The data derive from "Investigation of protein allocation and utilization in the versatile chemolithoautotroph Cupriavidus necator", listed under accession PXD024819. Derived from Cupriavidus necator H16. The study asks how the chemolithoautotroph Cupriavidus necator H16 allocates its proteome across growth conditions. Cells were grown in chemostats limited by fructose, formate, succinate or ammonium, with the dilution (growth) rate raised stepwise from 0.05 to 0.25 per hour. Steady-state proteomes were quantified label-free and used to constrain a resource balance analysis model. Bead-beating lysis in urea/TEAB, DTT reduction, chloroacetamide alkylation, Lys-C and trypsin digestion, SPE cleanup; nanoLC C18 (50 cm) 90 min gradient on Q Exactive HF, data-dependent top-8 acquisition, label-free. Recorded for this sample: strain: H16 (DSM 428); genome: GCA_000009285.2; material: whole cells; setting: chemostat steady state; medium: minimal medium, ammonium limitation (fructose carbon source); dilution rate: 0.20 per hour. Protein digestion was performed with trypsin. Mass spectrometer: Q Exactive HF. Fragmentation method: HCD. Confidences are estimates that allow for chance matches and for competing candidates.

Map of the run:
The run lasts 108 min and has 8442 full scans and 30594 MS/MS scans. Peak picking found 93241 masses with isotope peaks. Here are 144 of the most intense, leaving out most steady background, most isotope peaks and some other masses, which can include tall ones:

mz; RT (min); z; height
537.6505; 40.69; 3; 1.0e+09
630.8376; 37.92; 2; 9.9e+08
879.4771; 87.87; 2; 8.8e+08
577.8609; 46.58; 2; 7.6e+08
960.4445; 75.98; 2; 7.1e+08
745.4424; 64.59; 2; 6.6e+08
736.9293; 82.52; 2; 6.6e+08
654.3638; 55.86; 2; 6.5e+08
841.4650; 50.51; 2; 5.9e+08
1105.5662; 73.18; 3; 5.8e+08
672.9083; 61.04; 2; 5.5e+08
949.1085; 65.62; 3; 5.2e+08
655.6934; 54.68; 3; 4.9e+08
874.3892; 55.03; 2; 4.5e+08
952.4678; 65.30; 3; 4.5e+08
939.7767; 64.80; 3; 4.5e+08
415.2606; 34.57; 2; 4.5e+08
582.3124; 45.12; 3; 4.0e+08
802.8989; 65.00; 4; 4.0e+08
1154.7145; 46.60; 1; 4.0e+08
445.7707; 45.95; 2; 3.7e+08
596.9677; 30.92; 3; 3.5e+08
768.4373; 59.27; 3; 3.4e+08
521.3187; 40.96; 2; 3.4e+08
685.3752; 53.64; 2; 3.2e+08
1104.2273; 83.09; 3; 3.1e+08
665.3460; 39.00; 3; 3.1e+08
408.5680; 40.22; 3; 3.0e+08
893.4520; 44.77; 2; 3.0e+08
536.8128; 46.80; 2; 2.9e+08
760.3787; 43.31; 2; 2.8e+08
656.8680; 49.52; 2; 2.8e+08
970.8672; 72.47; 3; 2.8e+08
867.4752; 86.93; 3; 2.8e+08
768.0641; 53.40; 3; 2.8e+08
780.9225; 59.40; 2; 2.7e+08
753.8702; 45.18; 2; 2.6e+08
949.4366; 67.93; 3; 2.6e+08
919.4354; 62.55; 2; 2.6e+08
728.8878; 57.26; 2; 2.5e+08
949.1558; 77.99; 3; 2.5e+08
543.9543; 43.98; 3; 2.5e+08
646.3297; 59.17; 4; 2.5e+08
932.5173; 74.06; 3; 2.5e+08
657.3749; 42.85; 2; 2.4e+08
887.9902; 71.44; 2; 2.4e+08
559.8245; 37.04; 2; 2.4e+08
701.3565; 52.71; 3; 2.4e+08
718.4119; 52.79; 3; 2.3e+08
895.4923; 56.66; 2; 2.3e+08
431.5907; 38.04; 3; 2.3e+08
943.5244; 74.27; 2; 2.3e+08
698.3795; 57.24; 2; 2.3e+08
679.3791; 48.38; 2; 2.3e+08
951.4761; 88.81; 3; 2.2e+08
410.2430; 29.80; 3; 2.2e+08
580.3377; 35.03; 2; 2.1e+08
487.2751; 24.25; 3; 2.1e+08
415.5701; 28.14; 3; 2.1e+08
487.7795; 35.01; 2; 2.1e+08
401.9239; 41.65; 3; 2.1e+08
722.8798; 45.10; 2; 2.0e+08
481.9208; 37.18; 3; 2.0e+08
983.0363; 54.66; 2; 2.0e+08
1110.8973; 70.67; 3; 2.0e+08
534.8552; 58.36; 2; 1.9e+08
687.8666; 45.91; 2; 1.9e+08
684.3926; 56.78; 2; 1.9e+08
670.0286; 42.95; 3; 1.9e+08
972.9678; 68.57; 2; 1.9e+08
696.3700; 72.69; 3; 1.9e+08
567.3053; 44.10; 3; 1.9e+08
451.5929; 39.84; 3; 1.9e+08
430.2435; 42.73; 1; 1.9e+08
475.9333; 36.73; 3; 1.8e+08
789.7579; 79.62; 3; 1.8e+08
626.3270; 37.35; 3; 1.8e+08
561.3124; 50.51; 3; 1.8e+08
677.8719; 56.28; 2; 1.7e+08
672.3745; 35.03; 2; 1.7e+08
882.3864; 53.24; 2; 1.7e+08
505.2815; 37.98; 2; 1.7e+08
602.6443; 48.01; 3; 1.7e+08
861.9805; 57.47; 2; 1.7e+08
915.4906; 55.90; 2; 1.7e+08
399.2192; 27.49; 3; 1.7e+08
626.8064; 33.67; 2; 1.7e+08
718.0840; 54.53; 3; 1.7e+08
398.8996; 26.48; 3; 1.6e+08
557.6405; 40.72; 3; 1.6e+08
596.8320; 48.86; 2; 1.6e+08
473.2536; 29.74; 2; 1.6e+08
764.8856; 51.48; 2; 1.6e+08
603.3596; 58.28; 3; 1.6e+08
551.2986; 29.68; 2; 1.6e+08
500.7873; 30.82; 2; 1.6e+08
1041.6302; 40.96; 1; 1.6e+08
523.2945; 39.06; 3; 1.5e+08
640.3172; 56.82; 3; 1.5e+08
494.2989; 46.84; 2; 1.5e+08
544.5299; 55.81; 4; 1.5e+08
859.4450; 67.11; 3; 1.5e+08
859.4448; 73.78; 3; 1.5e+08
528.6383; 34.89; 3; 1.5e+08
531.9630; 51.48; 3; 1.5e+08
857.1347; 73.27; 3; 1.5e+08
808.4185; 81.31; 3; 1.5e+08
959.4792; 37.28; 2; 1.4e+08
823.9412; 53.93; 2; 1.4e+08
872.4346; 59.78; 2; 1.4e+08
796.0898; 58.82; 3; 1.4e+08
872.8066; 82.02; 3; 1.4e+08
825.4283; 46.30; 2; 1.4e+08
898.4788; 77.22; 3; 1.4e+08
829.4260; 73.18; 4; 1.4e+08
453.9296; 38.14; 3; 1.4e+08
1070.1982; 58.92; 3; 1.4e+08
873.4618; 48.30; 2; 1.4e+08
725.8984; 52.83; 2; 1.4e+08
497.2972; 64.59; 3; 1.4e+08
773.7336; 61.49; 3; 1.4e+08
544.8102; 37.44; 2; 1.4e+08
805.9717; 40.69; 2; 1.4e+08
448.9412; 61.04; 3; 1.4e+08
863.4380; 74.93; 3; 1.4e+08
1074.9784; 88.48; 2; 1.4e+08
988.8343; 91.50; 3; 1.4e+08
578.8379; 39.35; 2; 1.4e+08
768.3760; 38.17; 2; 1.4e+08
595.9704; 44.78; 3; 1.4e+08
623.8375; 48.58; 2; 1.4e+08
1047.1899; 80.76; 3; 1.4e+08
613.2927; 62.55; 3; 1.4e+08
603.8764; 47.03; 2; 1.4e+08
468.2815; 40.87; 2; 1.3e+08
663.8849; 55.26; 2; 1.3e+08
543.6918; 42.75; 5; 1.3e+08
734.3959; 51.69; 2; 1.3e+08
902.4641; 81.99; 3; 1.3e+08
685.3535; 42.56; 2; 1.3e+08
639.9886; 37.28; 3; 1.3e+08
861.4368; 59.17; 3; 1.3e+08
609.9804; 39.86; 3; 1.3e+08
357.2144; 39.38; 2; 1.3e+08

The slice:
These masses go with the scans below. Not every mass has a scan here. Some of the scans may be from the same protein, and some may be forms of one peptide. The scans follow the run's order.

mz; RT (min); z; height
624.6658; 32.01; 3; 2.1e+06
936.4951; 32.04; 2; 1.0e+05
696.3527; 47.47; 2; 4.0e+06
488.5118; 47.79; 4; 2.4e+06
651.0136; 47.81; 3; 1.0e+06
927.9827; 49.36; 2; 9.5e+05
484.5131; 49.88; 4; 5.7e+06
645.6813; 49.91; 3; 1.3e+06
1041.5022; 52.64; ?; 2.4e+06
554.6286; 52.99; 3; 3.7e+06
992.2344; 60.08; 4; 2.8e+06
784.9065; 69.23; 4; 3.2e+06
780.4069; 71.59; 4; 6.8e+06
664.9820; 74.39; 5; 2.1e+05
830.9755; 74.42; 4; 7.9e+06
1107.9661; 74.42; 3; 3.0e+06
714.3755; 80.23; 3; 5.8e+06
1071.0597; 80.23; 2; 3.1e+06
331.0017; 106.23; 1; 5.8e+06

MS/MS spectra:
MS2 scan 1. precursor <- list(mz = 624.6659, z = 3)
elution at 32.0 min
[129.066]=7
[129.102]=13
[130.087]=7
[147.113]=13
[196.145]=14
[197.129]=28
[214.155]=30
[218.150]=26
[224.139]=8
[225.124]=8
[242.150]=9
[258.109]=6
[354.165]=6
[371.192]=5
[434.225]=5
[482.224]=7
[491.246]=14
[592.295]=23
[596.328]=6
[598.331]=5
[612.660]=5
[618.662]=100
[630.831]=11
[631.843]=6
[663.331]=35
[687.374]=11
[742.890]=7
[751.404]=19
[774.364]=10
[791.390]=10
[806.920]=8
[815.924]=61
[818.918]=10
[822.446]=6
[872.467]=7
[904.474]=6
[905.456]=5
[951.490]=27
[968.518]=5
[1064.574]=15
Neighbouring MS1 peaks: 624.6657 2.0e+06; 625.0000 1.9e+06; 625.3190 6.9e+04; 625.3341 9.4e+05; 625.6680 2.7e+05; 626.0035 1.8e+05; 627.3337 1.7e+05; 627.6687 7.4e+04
Matched peaks: y1 +K 147.113; y2 +A 218.150; y4 +SE 434.225; y5 +G 491.246; y6 +T 592.295; y7 +A 663.331; y8 +Q 791.390; y9 +L 904.474; y12^2 +RAE 630.831; y13^2 +I 687.374; y14^2 +Q 751.404; y15^2 +E 815.924; y16^2 +I 872.467; b2 +QI 242.150; b3 +E 371.192; b8 968.518; y1-18 129.102; y1-17 130.087; y8-17 774.364; y14-17^2 742.890; y15-18^2 806.920; b2-18 224.139; b2-17 225.124; b3-17 354.165; b4-17 482.224; b7-17 822.446; b8-17 951.490; b9-17 1064.574; b10-18^2 596.328; b11-18^2 631.843; b15-18^2 818.918; a2 214.155; p-18^3 618.662; internal EQ 258.109
Ranked matches:
#1 QIEQIRAELQATGSEAK (confidence 99%)
Source protein: DNA-directed RNA polymerase subunit beta' (rpoC, Q0K607)

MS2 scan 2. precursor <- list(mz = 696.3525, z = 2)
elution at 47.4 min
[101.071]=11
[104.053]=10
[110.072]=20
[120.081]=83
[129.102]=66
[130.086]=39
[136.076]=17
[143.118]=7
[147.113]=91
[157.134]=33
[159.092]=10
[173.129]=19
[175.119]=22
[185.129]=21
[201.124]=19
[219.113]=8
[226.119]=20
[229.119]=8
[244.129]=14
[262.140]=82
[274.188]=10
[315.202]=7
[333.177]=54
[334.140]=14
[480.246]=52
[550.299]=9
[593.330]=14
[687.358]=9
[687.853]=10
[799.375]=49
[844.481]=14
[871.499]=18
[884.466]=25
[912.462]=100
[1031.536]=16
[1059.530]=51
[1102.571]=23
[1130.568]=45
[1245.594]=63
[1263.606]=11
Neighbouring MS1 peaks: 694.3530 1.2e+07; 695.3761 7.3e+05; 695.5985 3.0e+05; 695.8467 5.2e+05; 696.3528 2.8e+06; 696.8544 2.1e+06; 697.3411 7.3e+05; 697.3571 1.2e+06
Matched peaks: y1 +K 147.113; y2 +D 262.140; y3 +A 333.177; y4 +F 480.246; y5 +I 593.330; b7 799.375; b8 +I 912.462; b9 +F 1059.530; b10 +A 1130.568; b11 +D 1245.594; y1-18 129.102; y1-17 130.086; y2-18 244.129; a8 884.466; a9 1031.536; a10 1102.571; internal TV-28 173.129; internal TV 201.124; internal FA 219.113; internal FAD 334.140; F immonium 120.081
Ranked matches:
#1 C[Pyro-carbamidomethyl]GLRETVIFADK (confidence 35%)
Source protein: DNA-directed RNA polymerase subunit beta' (rpoC, Q0K607), if the peptide is right

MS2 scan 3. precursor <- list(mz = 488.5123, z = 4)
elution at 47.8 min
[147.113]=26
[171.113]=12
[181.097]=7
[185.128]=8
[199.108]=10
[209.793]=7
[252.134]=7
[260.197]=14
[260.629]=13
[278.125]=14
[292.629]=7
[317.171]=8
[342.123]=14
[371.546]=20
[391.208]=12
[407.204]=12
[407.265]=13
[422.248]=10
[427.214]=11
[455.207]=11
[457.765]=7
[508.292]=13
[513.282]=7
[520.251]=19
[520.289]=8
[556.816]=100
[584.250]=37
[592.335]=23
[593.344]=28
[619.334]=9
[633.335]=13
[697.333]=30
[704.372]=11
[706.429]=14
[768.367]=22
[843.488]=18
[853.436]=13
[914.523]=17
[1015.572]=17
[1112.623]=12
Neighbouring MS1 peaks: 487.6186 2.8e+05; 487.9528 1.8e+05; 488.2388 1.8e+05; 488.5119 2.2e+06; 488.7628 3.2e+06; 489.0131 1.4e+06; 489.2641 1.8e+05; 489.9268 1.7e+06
Matched peaks: y1 +K 147.113; y2 +L 260.197; y3 +F 407.265; y4 +W 593.344; y5 +I 706.429; y6 +H 843.488; y6^2 422.248; y7 +A 914.523; y7^2 457.765; y8 +T 1015.572; y8^2 508.292; y9 +P 1112.623; y9^2 556.816; y9^3 371.546; y10^2 +A 592.335; b3 +M[Oxidation]GH 342.123; b4 +I 455.207; b5 +E 584.250; b5^2 292.629; b6 +L 697.333; b7 +A 768.367; y11-17^2 619.334; b3-64 278.125; b4-64 391.208; b5-64 520.251; b6-64 633.335; b7-64 704.372; a4 427.214; internal PT-28 171.113; internal PT-18 181.097; internal LA 185.128; internal PT 199.108; internal PTAH 407.204; internal PTAHI 520.289
Ranked matches:
#1 M[Oxidation]GHIELAAPTAHIWFLK (confidence 99%)
Source protein: DNA-directed RNA polymerase subunit beta' (rpoC, Q0K607)

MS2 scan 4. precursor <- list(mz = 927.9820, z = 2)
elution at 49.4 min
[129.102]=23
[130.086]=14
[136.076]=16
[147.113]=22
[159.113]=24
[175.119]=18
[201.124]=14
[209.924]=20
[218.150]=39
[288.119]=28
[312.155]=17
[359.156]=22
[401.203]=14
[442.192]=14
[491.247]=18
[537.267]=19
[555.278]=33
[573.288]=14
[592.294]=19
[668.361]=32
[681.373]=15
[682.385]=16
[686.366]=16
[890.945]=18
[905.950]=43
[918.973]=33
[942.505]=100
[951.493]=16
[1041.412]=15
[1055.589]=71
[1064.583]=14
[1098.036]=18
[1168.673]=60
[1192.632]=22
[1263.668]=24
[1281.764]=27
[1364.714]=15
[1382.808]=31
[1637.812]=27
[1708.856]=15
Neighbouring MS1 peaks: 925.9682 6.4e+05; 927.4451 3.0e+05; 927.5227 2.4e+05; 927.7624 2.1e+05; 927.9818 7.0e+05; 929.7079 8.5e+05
Compared with scan 1, this peptide measures about 17.03 Da lighter. Recurring here: scan 1's y1, y2, y5 and y6. Shifted by that mass: that scan's b8 to 951.493.
Matched peaks: y1 +K 147.113; y2 +A 218.150; y5 +GSE 491.247; y6 +T 592.294; b8 951.493; b9 +L 1064.583; b10 +Q 1192.632; b11 +A 1263.668; b12 +T 1364.714; b15 +GSE 1637.812; b16 +A 1708.856; y1-18 129.102; y1-17 130.086; y2-17 201.124; p-18^2 918.973; internal SEA 288.119
Ranked matches:
#1 [Gln->pyro-Glu]-QIEQIRAELQATGSEAK (confidence 90%)
Source protein: DNA-directed RNA polymerase subunit beta' (rpoC, Q0K607)
Another precursor seems to contribute: ISEAATLILPYHVAIDK [z=2] - b4 401.203; b6 573.288; y6 682.385; y8 942.505; y9 1055.589; y10 1168.673; y11 1281.764; y12 1382.808

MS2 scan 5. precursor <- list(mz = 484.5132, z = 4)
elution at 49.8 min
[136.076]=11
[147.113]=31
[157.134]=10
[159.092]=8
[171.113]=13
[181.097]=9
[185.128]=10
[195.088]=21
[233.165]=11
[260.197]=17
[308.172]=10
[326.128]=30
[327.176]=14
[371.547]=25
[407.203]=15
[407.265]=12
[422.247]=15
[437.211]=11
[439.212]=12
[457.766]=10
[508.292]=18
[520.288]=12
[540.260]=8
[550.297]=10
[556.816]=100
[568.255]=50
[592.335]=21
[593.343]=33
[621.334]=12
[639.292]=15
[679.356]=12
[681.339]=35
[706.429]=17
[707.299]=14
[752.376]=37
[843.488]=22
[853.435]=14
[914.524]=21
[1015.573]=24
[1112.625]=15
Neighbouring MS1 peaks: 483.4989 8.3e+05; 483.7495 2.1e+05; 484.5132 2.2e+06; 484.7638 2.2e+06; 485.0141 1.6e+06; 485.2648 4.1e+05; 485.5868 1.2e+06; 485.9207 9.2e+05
Compared with scan 3, the neutral mass is about 16.00 Da lighter. Shared peaks include scan 3's y7, y7^2, y8, y8^2, y9, y9^2, y9^3 and y10^2. Moved by the same mass: that scan's b3 to 326.128, b4 to 439.212, b5 to 568.255, b6 to 681.339, b7 to 752.376.
Matched peaks: y1 +K 147.113; y2 +L 260.197; y3 +F 407.265; y4 +W 593.343; y5 +I 706.429; y6 +H 843.488; y6^2 422.247; y7 +A 914.524; y7^2 457.766; y8 +T 1015.573; y8^2 508.292; y9 +P 1112.625; y9^2 556.816; y9^3 371.547; y10^2 +A 592.335; b3 +MGH 326.128; b4 +I 439.212; b5 +E 568.255; b6 +L 681.339; b7 +A 752.376; a5 540.260; internal LA-28 157.134; internal LA 185.128; internal GH 195.088; internal GHI 308.172; internal PTAH 407.203; internal GHIE 437.211; internal PTAHI 520.288; W immonium 159.092
Ranked matches:
#1 MGHIELAAPTAHIWFLK (confidence 99%)
Source protein: DNA-directed RNA polymerase subunit beta' (rpoC, Q0K607)

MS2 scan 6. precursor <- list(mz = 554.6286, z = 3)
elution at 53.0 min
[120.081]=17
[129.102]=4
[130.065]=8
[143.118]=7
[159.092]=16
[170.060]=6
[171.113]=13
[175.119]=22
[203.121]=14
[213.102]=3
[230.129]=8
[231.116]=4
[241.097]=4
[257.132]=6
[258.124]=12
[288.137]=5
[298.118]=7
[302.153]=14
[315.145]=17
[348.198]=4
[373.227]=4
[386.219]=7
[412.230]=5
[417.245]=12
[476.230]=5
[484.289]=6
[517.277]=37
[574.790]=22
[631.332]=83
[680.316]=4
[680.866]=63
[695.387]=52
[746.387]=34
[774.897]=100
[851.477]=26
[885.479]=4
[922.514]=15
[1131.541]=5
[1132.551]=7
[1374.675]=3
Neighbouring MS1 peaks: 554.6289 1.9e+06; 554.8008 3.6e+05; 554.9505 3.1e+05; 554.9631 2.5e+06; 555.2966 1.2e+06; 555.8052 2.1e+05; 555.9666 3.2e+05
Matched peaks: y1 +R 175.119; y3 +IE 417.245; y8^2 517.277; y9^2 +D 574.790; y10^2 +L 631.332; y11^2 +V 680.866; y12^2 +M 746.387; y13^2 +G 774.897; b2 +LG 171.113; b3 +M 302.153; y4-17^2 258.124; y7-17 885.479; y9-17 1131.541; a2 143.118; internal MV-28 203.121; internal MV 231.116; internal GMV 288.137
Ranked matches:
#1 LGMVLDMTLRDIER (confidence 99%)
Source protein: DNA-directed RNA polymerase subunit beta' (rpoC, Q0K607)
Another precursor seems to contribute: WAGVPFYLR [z=2] - b3 315.145; y5 695.387; y7 851.477; y8 922.514

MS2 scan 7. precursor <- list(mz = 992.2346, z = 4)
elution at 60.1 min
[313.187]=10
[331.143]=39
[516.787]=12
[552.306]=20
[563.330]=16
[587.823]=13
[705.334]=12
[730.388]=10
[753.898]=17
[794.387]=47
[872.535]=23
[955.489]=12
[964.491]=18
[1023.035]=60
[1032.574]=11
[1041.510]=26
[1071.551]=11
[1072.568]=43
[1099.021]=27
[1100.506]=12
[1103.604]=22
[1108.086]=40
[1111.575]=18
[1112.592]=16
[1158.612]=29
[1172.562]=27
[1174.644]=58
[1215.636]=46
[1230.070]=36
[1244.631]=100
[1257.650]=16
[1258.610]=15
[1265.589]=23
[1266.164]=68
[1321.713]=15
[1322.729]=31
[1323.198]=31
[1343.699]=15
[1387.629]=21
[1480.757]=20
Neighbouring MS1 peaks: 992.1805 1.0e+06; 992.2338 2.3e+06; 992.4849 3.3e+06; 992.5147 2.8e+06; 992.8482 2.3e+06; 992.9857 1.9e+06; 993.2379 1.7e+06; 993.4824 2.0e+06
Matched peaks: y6 705.334; y11 1244.631; y12 +V 1343.699; y13 +H 1480.757; y17^2 955.489; y19^2 +GD 1041.510; y20^2 +D 1099.021; y21^2 +F 1172.562; y22^2 +D 1230.070; y23^2 +A 1265.589; b3 +AIQ 313.187; b5 +LH 563.330; b8 +PLV 872.535; b9 +C[Carbamidomethyl] 1032.574; b9^2 516.787; b10 +A 1103.604; b10^2 552.306; b11 +A 1174.644; b11^2 587.823; b12 +F 1321.713; b14^2 +NA 753.898; y25-17^2 1387.629; internal VC[Carbamidomethyl]A 331.143
Ranked matches:
#1 AIQLHPLVC[Carbamidomethyl]AAFNADFDGDQMAVHVPLSLEAQMEAR at M+1 (confidence 90%)
Source protein: DNA-directed RNA polymerase subunit beta' (rpoC, Q0K607)

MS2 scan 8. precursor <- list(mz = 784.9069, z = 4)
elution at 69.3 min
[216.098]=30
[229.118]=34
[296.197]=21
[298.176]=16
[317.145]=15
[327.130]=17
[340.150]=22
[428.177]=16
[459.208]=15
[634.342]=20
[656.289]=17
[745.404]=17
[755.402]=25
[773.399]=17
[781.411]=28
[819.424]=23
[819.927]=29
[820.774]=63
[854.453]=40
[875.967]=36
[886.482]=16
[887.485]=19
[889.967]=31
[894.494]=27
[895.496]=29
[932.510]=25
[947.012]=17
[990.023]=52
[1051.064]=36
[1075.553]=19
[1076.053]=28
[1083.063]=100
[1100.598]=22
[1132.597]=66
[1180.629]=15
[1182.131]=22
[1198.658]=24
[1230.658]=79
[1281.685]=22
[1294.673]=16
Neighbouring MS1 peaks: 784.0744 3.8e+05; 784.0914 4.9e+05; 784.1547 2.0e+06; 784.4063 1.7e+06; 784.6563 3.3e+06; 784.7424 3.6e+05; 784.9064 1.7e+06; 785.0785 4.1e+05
Matched peaks: y6 745.404; y13^2 819.424; y14^2 +L 875.967; y15^2 +I 932.510; y16^2 +D 990.023; y17^2 +W 1083.063; y18^2 +V 1132.597; y18^3 755.402; y19^2 +V 1182.131; y20^2 +P 1230.658; y20^3 820.774; y21^3 +T 854.453; b2 +EV 229.118; y17-64^2 1051.064; y18-64^2 1100.598; y20-64^2 1198.658; b3-18 340.150; b6-18 656.289; internal SQ 216.098; internal PVV 296.197; internal TPV 298.176; internal SQT 317.145; y13^2 M+1 819.927
Ranked matches:
#1 EVESQTPVVWDILEEVIREHPVM[Oxidation]LNR at M+3 (confidence 90%)
Source protein: DNA-directed RNA polymerase subunit beta' (rpoC, Q0K607)

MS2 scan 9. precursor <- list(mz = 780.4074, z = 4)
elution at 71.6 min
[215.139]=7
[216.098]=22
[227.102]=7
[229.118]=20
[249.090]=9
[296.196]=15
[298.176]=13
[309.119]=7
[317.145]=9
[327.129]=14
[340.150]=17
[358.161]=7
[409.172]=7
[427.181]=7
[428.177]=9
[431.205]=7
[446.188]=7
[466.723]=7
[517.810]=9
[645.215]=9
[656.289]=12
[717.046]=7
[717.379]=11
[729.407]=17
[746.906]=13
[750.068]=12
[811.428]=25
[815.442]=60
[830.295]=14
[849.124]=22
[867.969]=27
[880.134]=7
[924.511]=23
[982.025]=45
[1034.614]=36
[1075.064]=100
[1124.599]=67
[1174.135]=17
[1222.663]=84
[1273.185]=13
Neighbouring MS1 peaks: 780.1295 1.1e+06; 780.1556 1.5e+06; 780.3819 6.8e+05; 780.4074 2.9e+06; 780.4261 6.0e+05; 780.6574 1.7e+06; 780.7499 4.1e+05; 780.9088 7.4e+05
Matched peaks: y6 729.407; y12^2 746.906; y13^2 +E 811.428; y14^2 +L 867.969; y15^2 +I 924.511; y16^2 +D 982.025; y17^2 +W 1075.064; y17^3 717.046; y18^2 +V 1124.599; y18^3 750.068; y19^2 +V 1174.135; y20^2 +P 1222.663; y20^3 815.442; y21^2 +T 1273.185; y21^3 849.124; b2 +EV 229.118; b3 +E 358.161; b3-18 340.150; b4-18 427.181; b6-18 656.289; internal SQ 216.098; internal PVV 296.196; internal TPV 298.176; internal SQT 317.145; internal ESQT 446.188; y17^3 M+1 717.379
Ranked matches:
#1 EVESQTPVVWDILEEVIREHPVMLNR at M+1 (confidence 99%)
Source protein: DNA-directed RNA polymerase subunit beta' (rpoC, Q0K607)

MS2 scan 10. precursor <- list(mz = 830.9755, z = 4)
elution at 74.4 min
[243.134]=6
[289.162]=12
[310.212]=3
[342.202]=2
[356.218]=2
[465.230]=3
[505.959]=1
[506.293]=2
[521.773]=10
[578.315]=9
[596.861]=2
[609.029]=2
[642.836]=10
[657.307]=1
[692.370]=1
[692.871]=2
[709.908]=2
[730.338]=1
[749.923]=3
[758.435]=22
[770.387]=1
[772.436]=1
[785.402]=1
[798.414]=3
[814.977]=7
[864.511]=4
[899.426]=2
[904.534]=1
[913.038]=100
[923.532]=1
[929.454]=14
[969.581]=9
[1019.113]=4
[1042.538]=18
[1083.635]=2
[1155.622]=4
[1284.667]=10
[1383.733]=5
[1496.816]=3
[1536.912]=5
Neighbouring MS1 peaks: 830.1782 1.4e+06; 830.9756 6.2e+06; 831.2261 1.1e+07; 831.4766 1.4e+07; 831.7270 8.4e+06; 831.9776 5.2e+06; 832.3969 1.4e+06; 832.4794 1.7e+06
Matched peaks: y3 +GGR 289.162; y9 923.532; y11^2 +LR 596.861; y13^2 +PE 709.908; y14^2 +P 758.435; y14^3 505.959; y15^2 +L 814.977; y16^2 +V 864.511; y17^2 +P 913.038; y17^3 609.029; y18^2 +L 969.581; y19^2 +V 1019.113; y20^2 +E 1083.635; b7 798.414; b8 +M 929.454; b8^2 465.230; b9 +I 1042.538; b9^2 521.773; b10 +L 1155.622; b10^2 578.315; b11 +E 1284.667; b11^2 642.836; b12 +V 1383.733; b12^2 692.370; b13 +L 1496.816; y14-17^2 749.923; internal LE 243.134; internal VLP 310.212; internal LEV 342.202; internal ILE 356.218; internal PEWMI 657.307; internal PEWMIL 770.387; y14^3 M+1 506.293; b12^2 M+1 692.871
Ranked matches:
#1 SGIKPEWMILEVLPVLPPELRPLVPLDGGR (confidence 90%)
Source protein: DNA-directed RNA polymerase subunit beta' (rpoC, Q0K607)

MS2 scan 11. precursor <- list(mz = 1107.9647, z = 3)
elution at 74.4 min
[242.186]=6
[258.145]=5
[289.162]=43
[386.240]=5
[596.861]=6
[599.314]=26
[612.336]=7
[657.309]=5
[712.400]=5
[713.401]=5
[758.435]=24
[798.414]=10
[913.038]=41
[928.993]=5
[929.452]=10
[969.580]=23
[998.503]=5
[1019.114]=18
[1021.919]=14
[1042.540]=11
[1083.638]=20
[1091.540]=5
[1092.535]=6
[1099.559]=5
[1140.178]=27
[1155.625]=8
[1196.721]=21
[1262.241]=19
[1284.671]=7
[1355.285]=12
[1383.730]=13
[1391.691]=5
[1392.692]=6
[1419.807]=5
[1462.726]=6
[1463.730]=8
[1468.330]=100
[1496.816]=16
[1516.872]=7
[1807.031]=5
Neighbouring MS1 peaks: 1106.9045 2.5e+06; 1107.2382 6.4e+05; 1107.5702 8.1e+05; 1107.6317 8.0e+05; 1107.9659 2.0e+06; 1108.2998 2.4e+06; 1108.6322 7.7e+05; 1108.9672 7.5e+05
Matched peaks: y3 +GGR 289.162; y7 713.401; y11^2 596.861; y14^2 +PPE 758.435; y17^2 +PVL 913.038; y18^2 +L 969.580; y19^2 +V 1019.114; y20^2 +E 1083.638; y21^2 +L 1140.178; y22^2 +I 1196.721; y23^2 +M 1262.241; y24^2 +W 1355.285; y25^2 +E 1419.807; y26^2 +P 1468.330; y27^3 +K 1021.919; b3 +SGI 258.145; b4 +K 386.240; b6 +PE 612.336; b7 +W 798.414; b8 +M 929.452; b9 +I 1042.540; b10 +L 1155.625; b11 +E 1284.671; b12 +V 1383.730; b13 +L 1496.816; b27^2 1516.872; internal IK 242.186; internal PEWMI 657.309
Ranked matches:
#1 SGIKPEWMILEVLPVLPPELRPLVPLDGGR at M+1 (confidence 99%)
Source protein: DNA-directed RNA polymerase subunit beta' (rpoC, Q0K607)

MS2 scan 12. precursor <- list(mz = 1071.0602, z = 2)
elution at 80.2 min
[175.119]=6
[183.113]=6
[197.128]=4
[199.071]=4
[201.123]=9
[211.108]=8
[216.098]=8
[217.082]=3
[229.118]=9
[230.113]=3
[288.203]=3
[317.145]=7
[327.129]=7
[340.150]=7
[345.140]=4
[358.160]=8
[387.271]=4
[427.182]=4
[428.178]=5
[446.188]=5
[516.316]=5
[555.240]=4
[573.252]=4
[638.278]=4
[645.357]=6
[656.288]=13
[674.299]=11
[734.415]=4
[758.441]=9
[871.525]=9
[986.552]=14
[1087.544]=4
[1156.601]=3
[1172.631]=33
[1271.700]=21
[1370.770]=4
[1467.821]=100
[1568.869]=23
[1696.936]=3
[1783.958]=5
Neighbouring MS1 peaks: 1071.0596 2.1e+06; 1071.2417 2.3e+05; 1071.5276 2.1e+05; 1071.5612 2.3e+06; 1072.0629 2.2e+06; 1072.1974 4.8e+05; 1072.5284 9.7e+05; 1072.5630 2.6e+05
Matched peaks: y1 +R 175.119; y2 +I 288.203; y3 +V 387.271; y4 +E 516.316; y5 +E 645.357; y6 +L 758.441; y7 +I 871.525; y8 +D 986.552; y9 +W 1172.631; y10 +V 1271.700; y11 +V 1370.770; y12 +P 1467.821; y12^2 734.415; y13 +T 1568.869; y14 +Q 1696.936; y15 +S 1783.958; b2 +EV 229.118; b3 +E 358.160; b5 +SQ 573.252; b6 +T 674.299; b2-18 211.108; b3-18 340.150; b4-18 427.182; b5-18 555.240; b6-18 656.288; a2 201.123; internal PV 197.128; internal ES-18 199.071; internal SQ 216.098; internal ES 217.082; internal QT 230.113; internal SQT 317.145; internal ESQ-18 327.129; internal ESQ 345.140; internal ESQT 446.188
Ranked matches:
#1 EVESQTPVVWDILEEVIR (confidence 99%)
Source protein: DNA-directed RNA polymerase subunit beta' (rpoC, Q0K607)

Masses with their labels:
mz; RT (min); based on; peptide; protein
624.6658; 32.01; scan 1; QIEQIRAELQATGSEAK; rpoC
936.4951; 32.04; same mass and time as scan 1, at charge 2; QIEQIRAELQATGSEAK; rpoC
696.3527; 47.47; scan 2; C[Pyro-carbamidomethyl]GLRETVIFADK (only a guess); rpoC, if the peptide is right
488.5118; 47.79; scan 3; M[Oxidation]GHIELAAPTAHIWFLK; rpoC
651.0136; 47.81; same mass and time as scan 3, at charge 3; M[Oxidation]GHIELAAPTAHIWFLK; rpoC
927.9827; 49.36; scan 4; [Gln->pyro-Glu]-QIEQIRAELQATGSEAK; rpoC
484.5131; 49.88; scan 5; MGHIELAAPTAHIWFLK; rpoC
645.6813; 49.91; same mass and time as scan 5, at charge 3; MGHIELAAPTAHIWFLK; rpoC
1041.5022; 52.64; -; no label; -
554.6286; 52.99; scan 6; LGMVLDMTLRDIER; rpoC
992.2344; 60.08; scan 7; AIQLHPLVC[Carbamidomethyl]AAFNADFDGDQMAVHVPLSLEAQMEAR at M+1; rpoC
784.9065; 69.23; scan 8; EVESQTPVVWDILEEVIREHPVM[Oxidation]LNR at M+3; rpoC
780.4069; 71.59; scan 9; EVESQTPVVWDILEEVIREHPVMLNR at M+1; rpoC
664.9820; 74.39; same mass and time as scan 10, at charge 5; SGIKPEWMILEVLPVLPPELRPLVPLDGGR; rpoC
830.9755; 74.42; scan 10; SGIKPEWMILEVLPVLPPELRPLVPLDGGR; rpoC
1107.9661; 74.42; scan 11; SGIKPEWMILEVLPVLPPELRPLVPLDGGR at M+1; rpoC
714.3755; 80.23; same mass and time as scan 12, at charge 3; EVESQTPVVWDILEEVIR; rpoC
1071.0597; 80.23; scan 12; EVESQTPVVWDILEEVIR; rpoC
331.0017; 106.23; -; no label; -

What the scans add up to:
- Scans 1, 3, 4, 5, 6, 7, 8, 9, 10, 11 and 12: 7 peptides of DNA-directed RNA polymerase subunit beta' (rpoC, Q0K607). These scans cover residues 102-118, 124-137, 198-214, 231-260, 401-426 and 447-482 of its 1415 residues. Scan 2 may belong here too.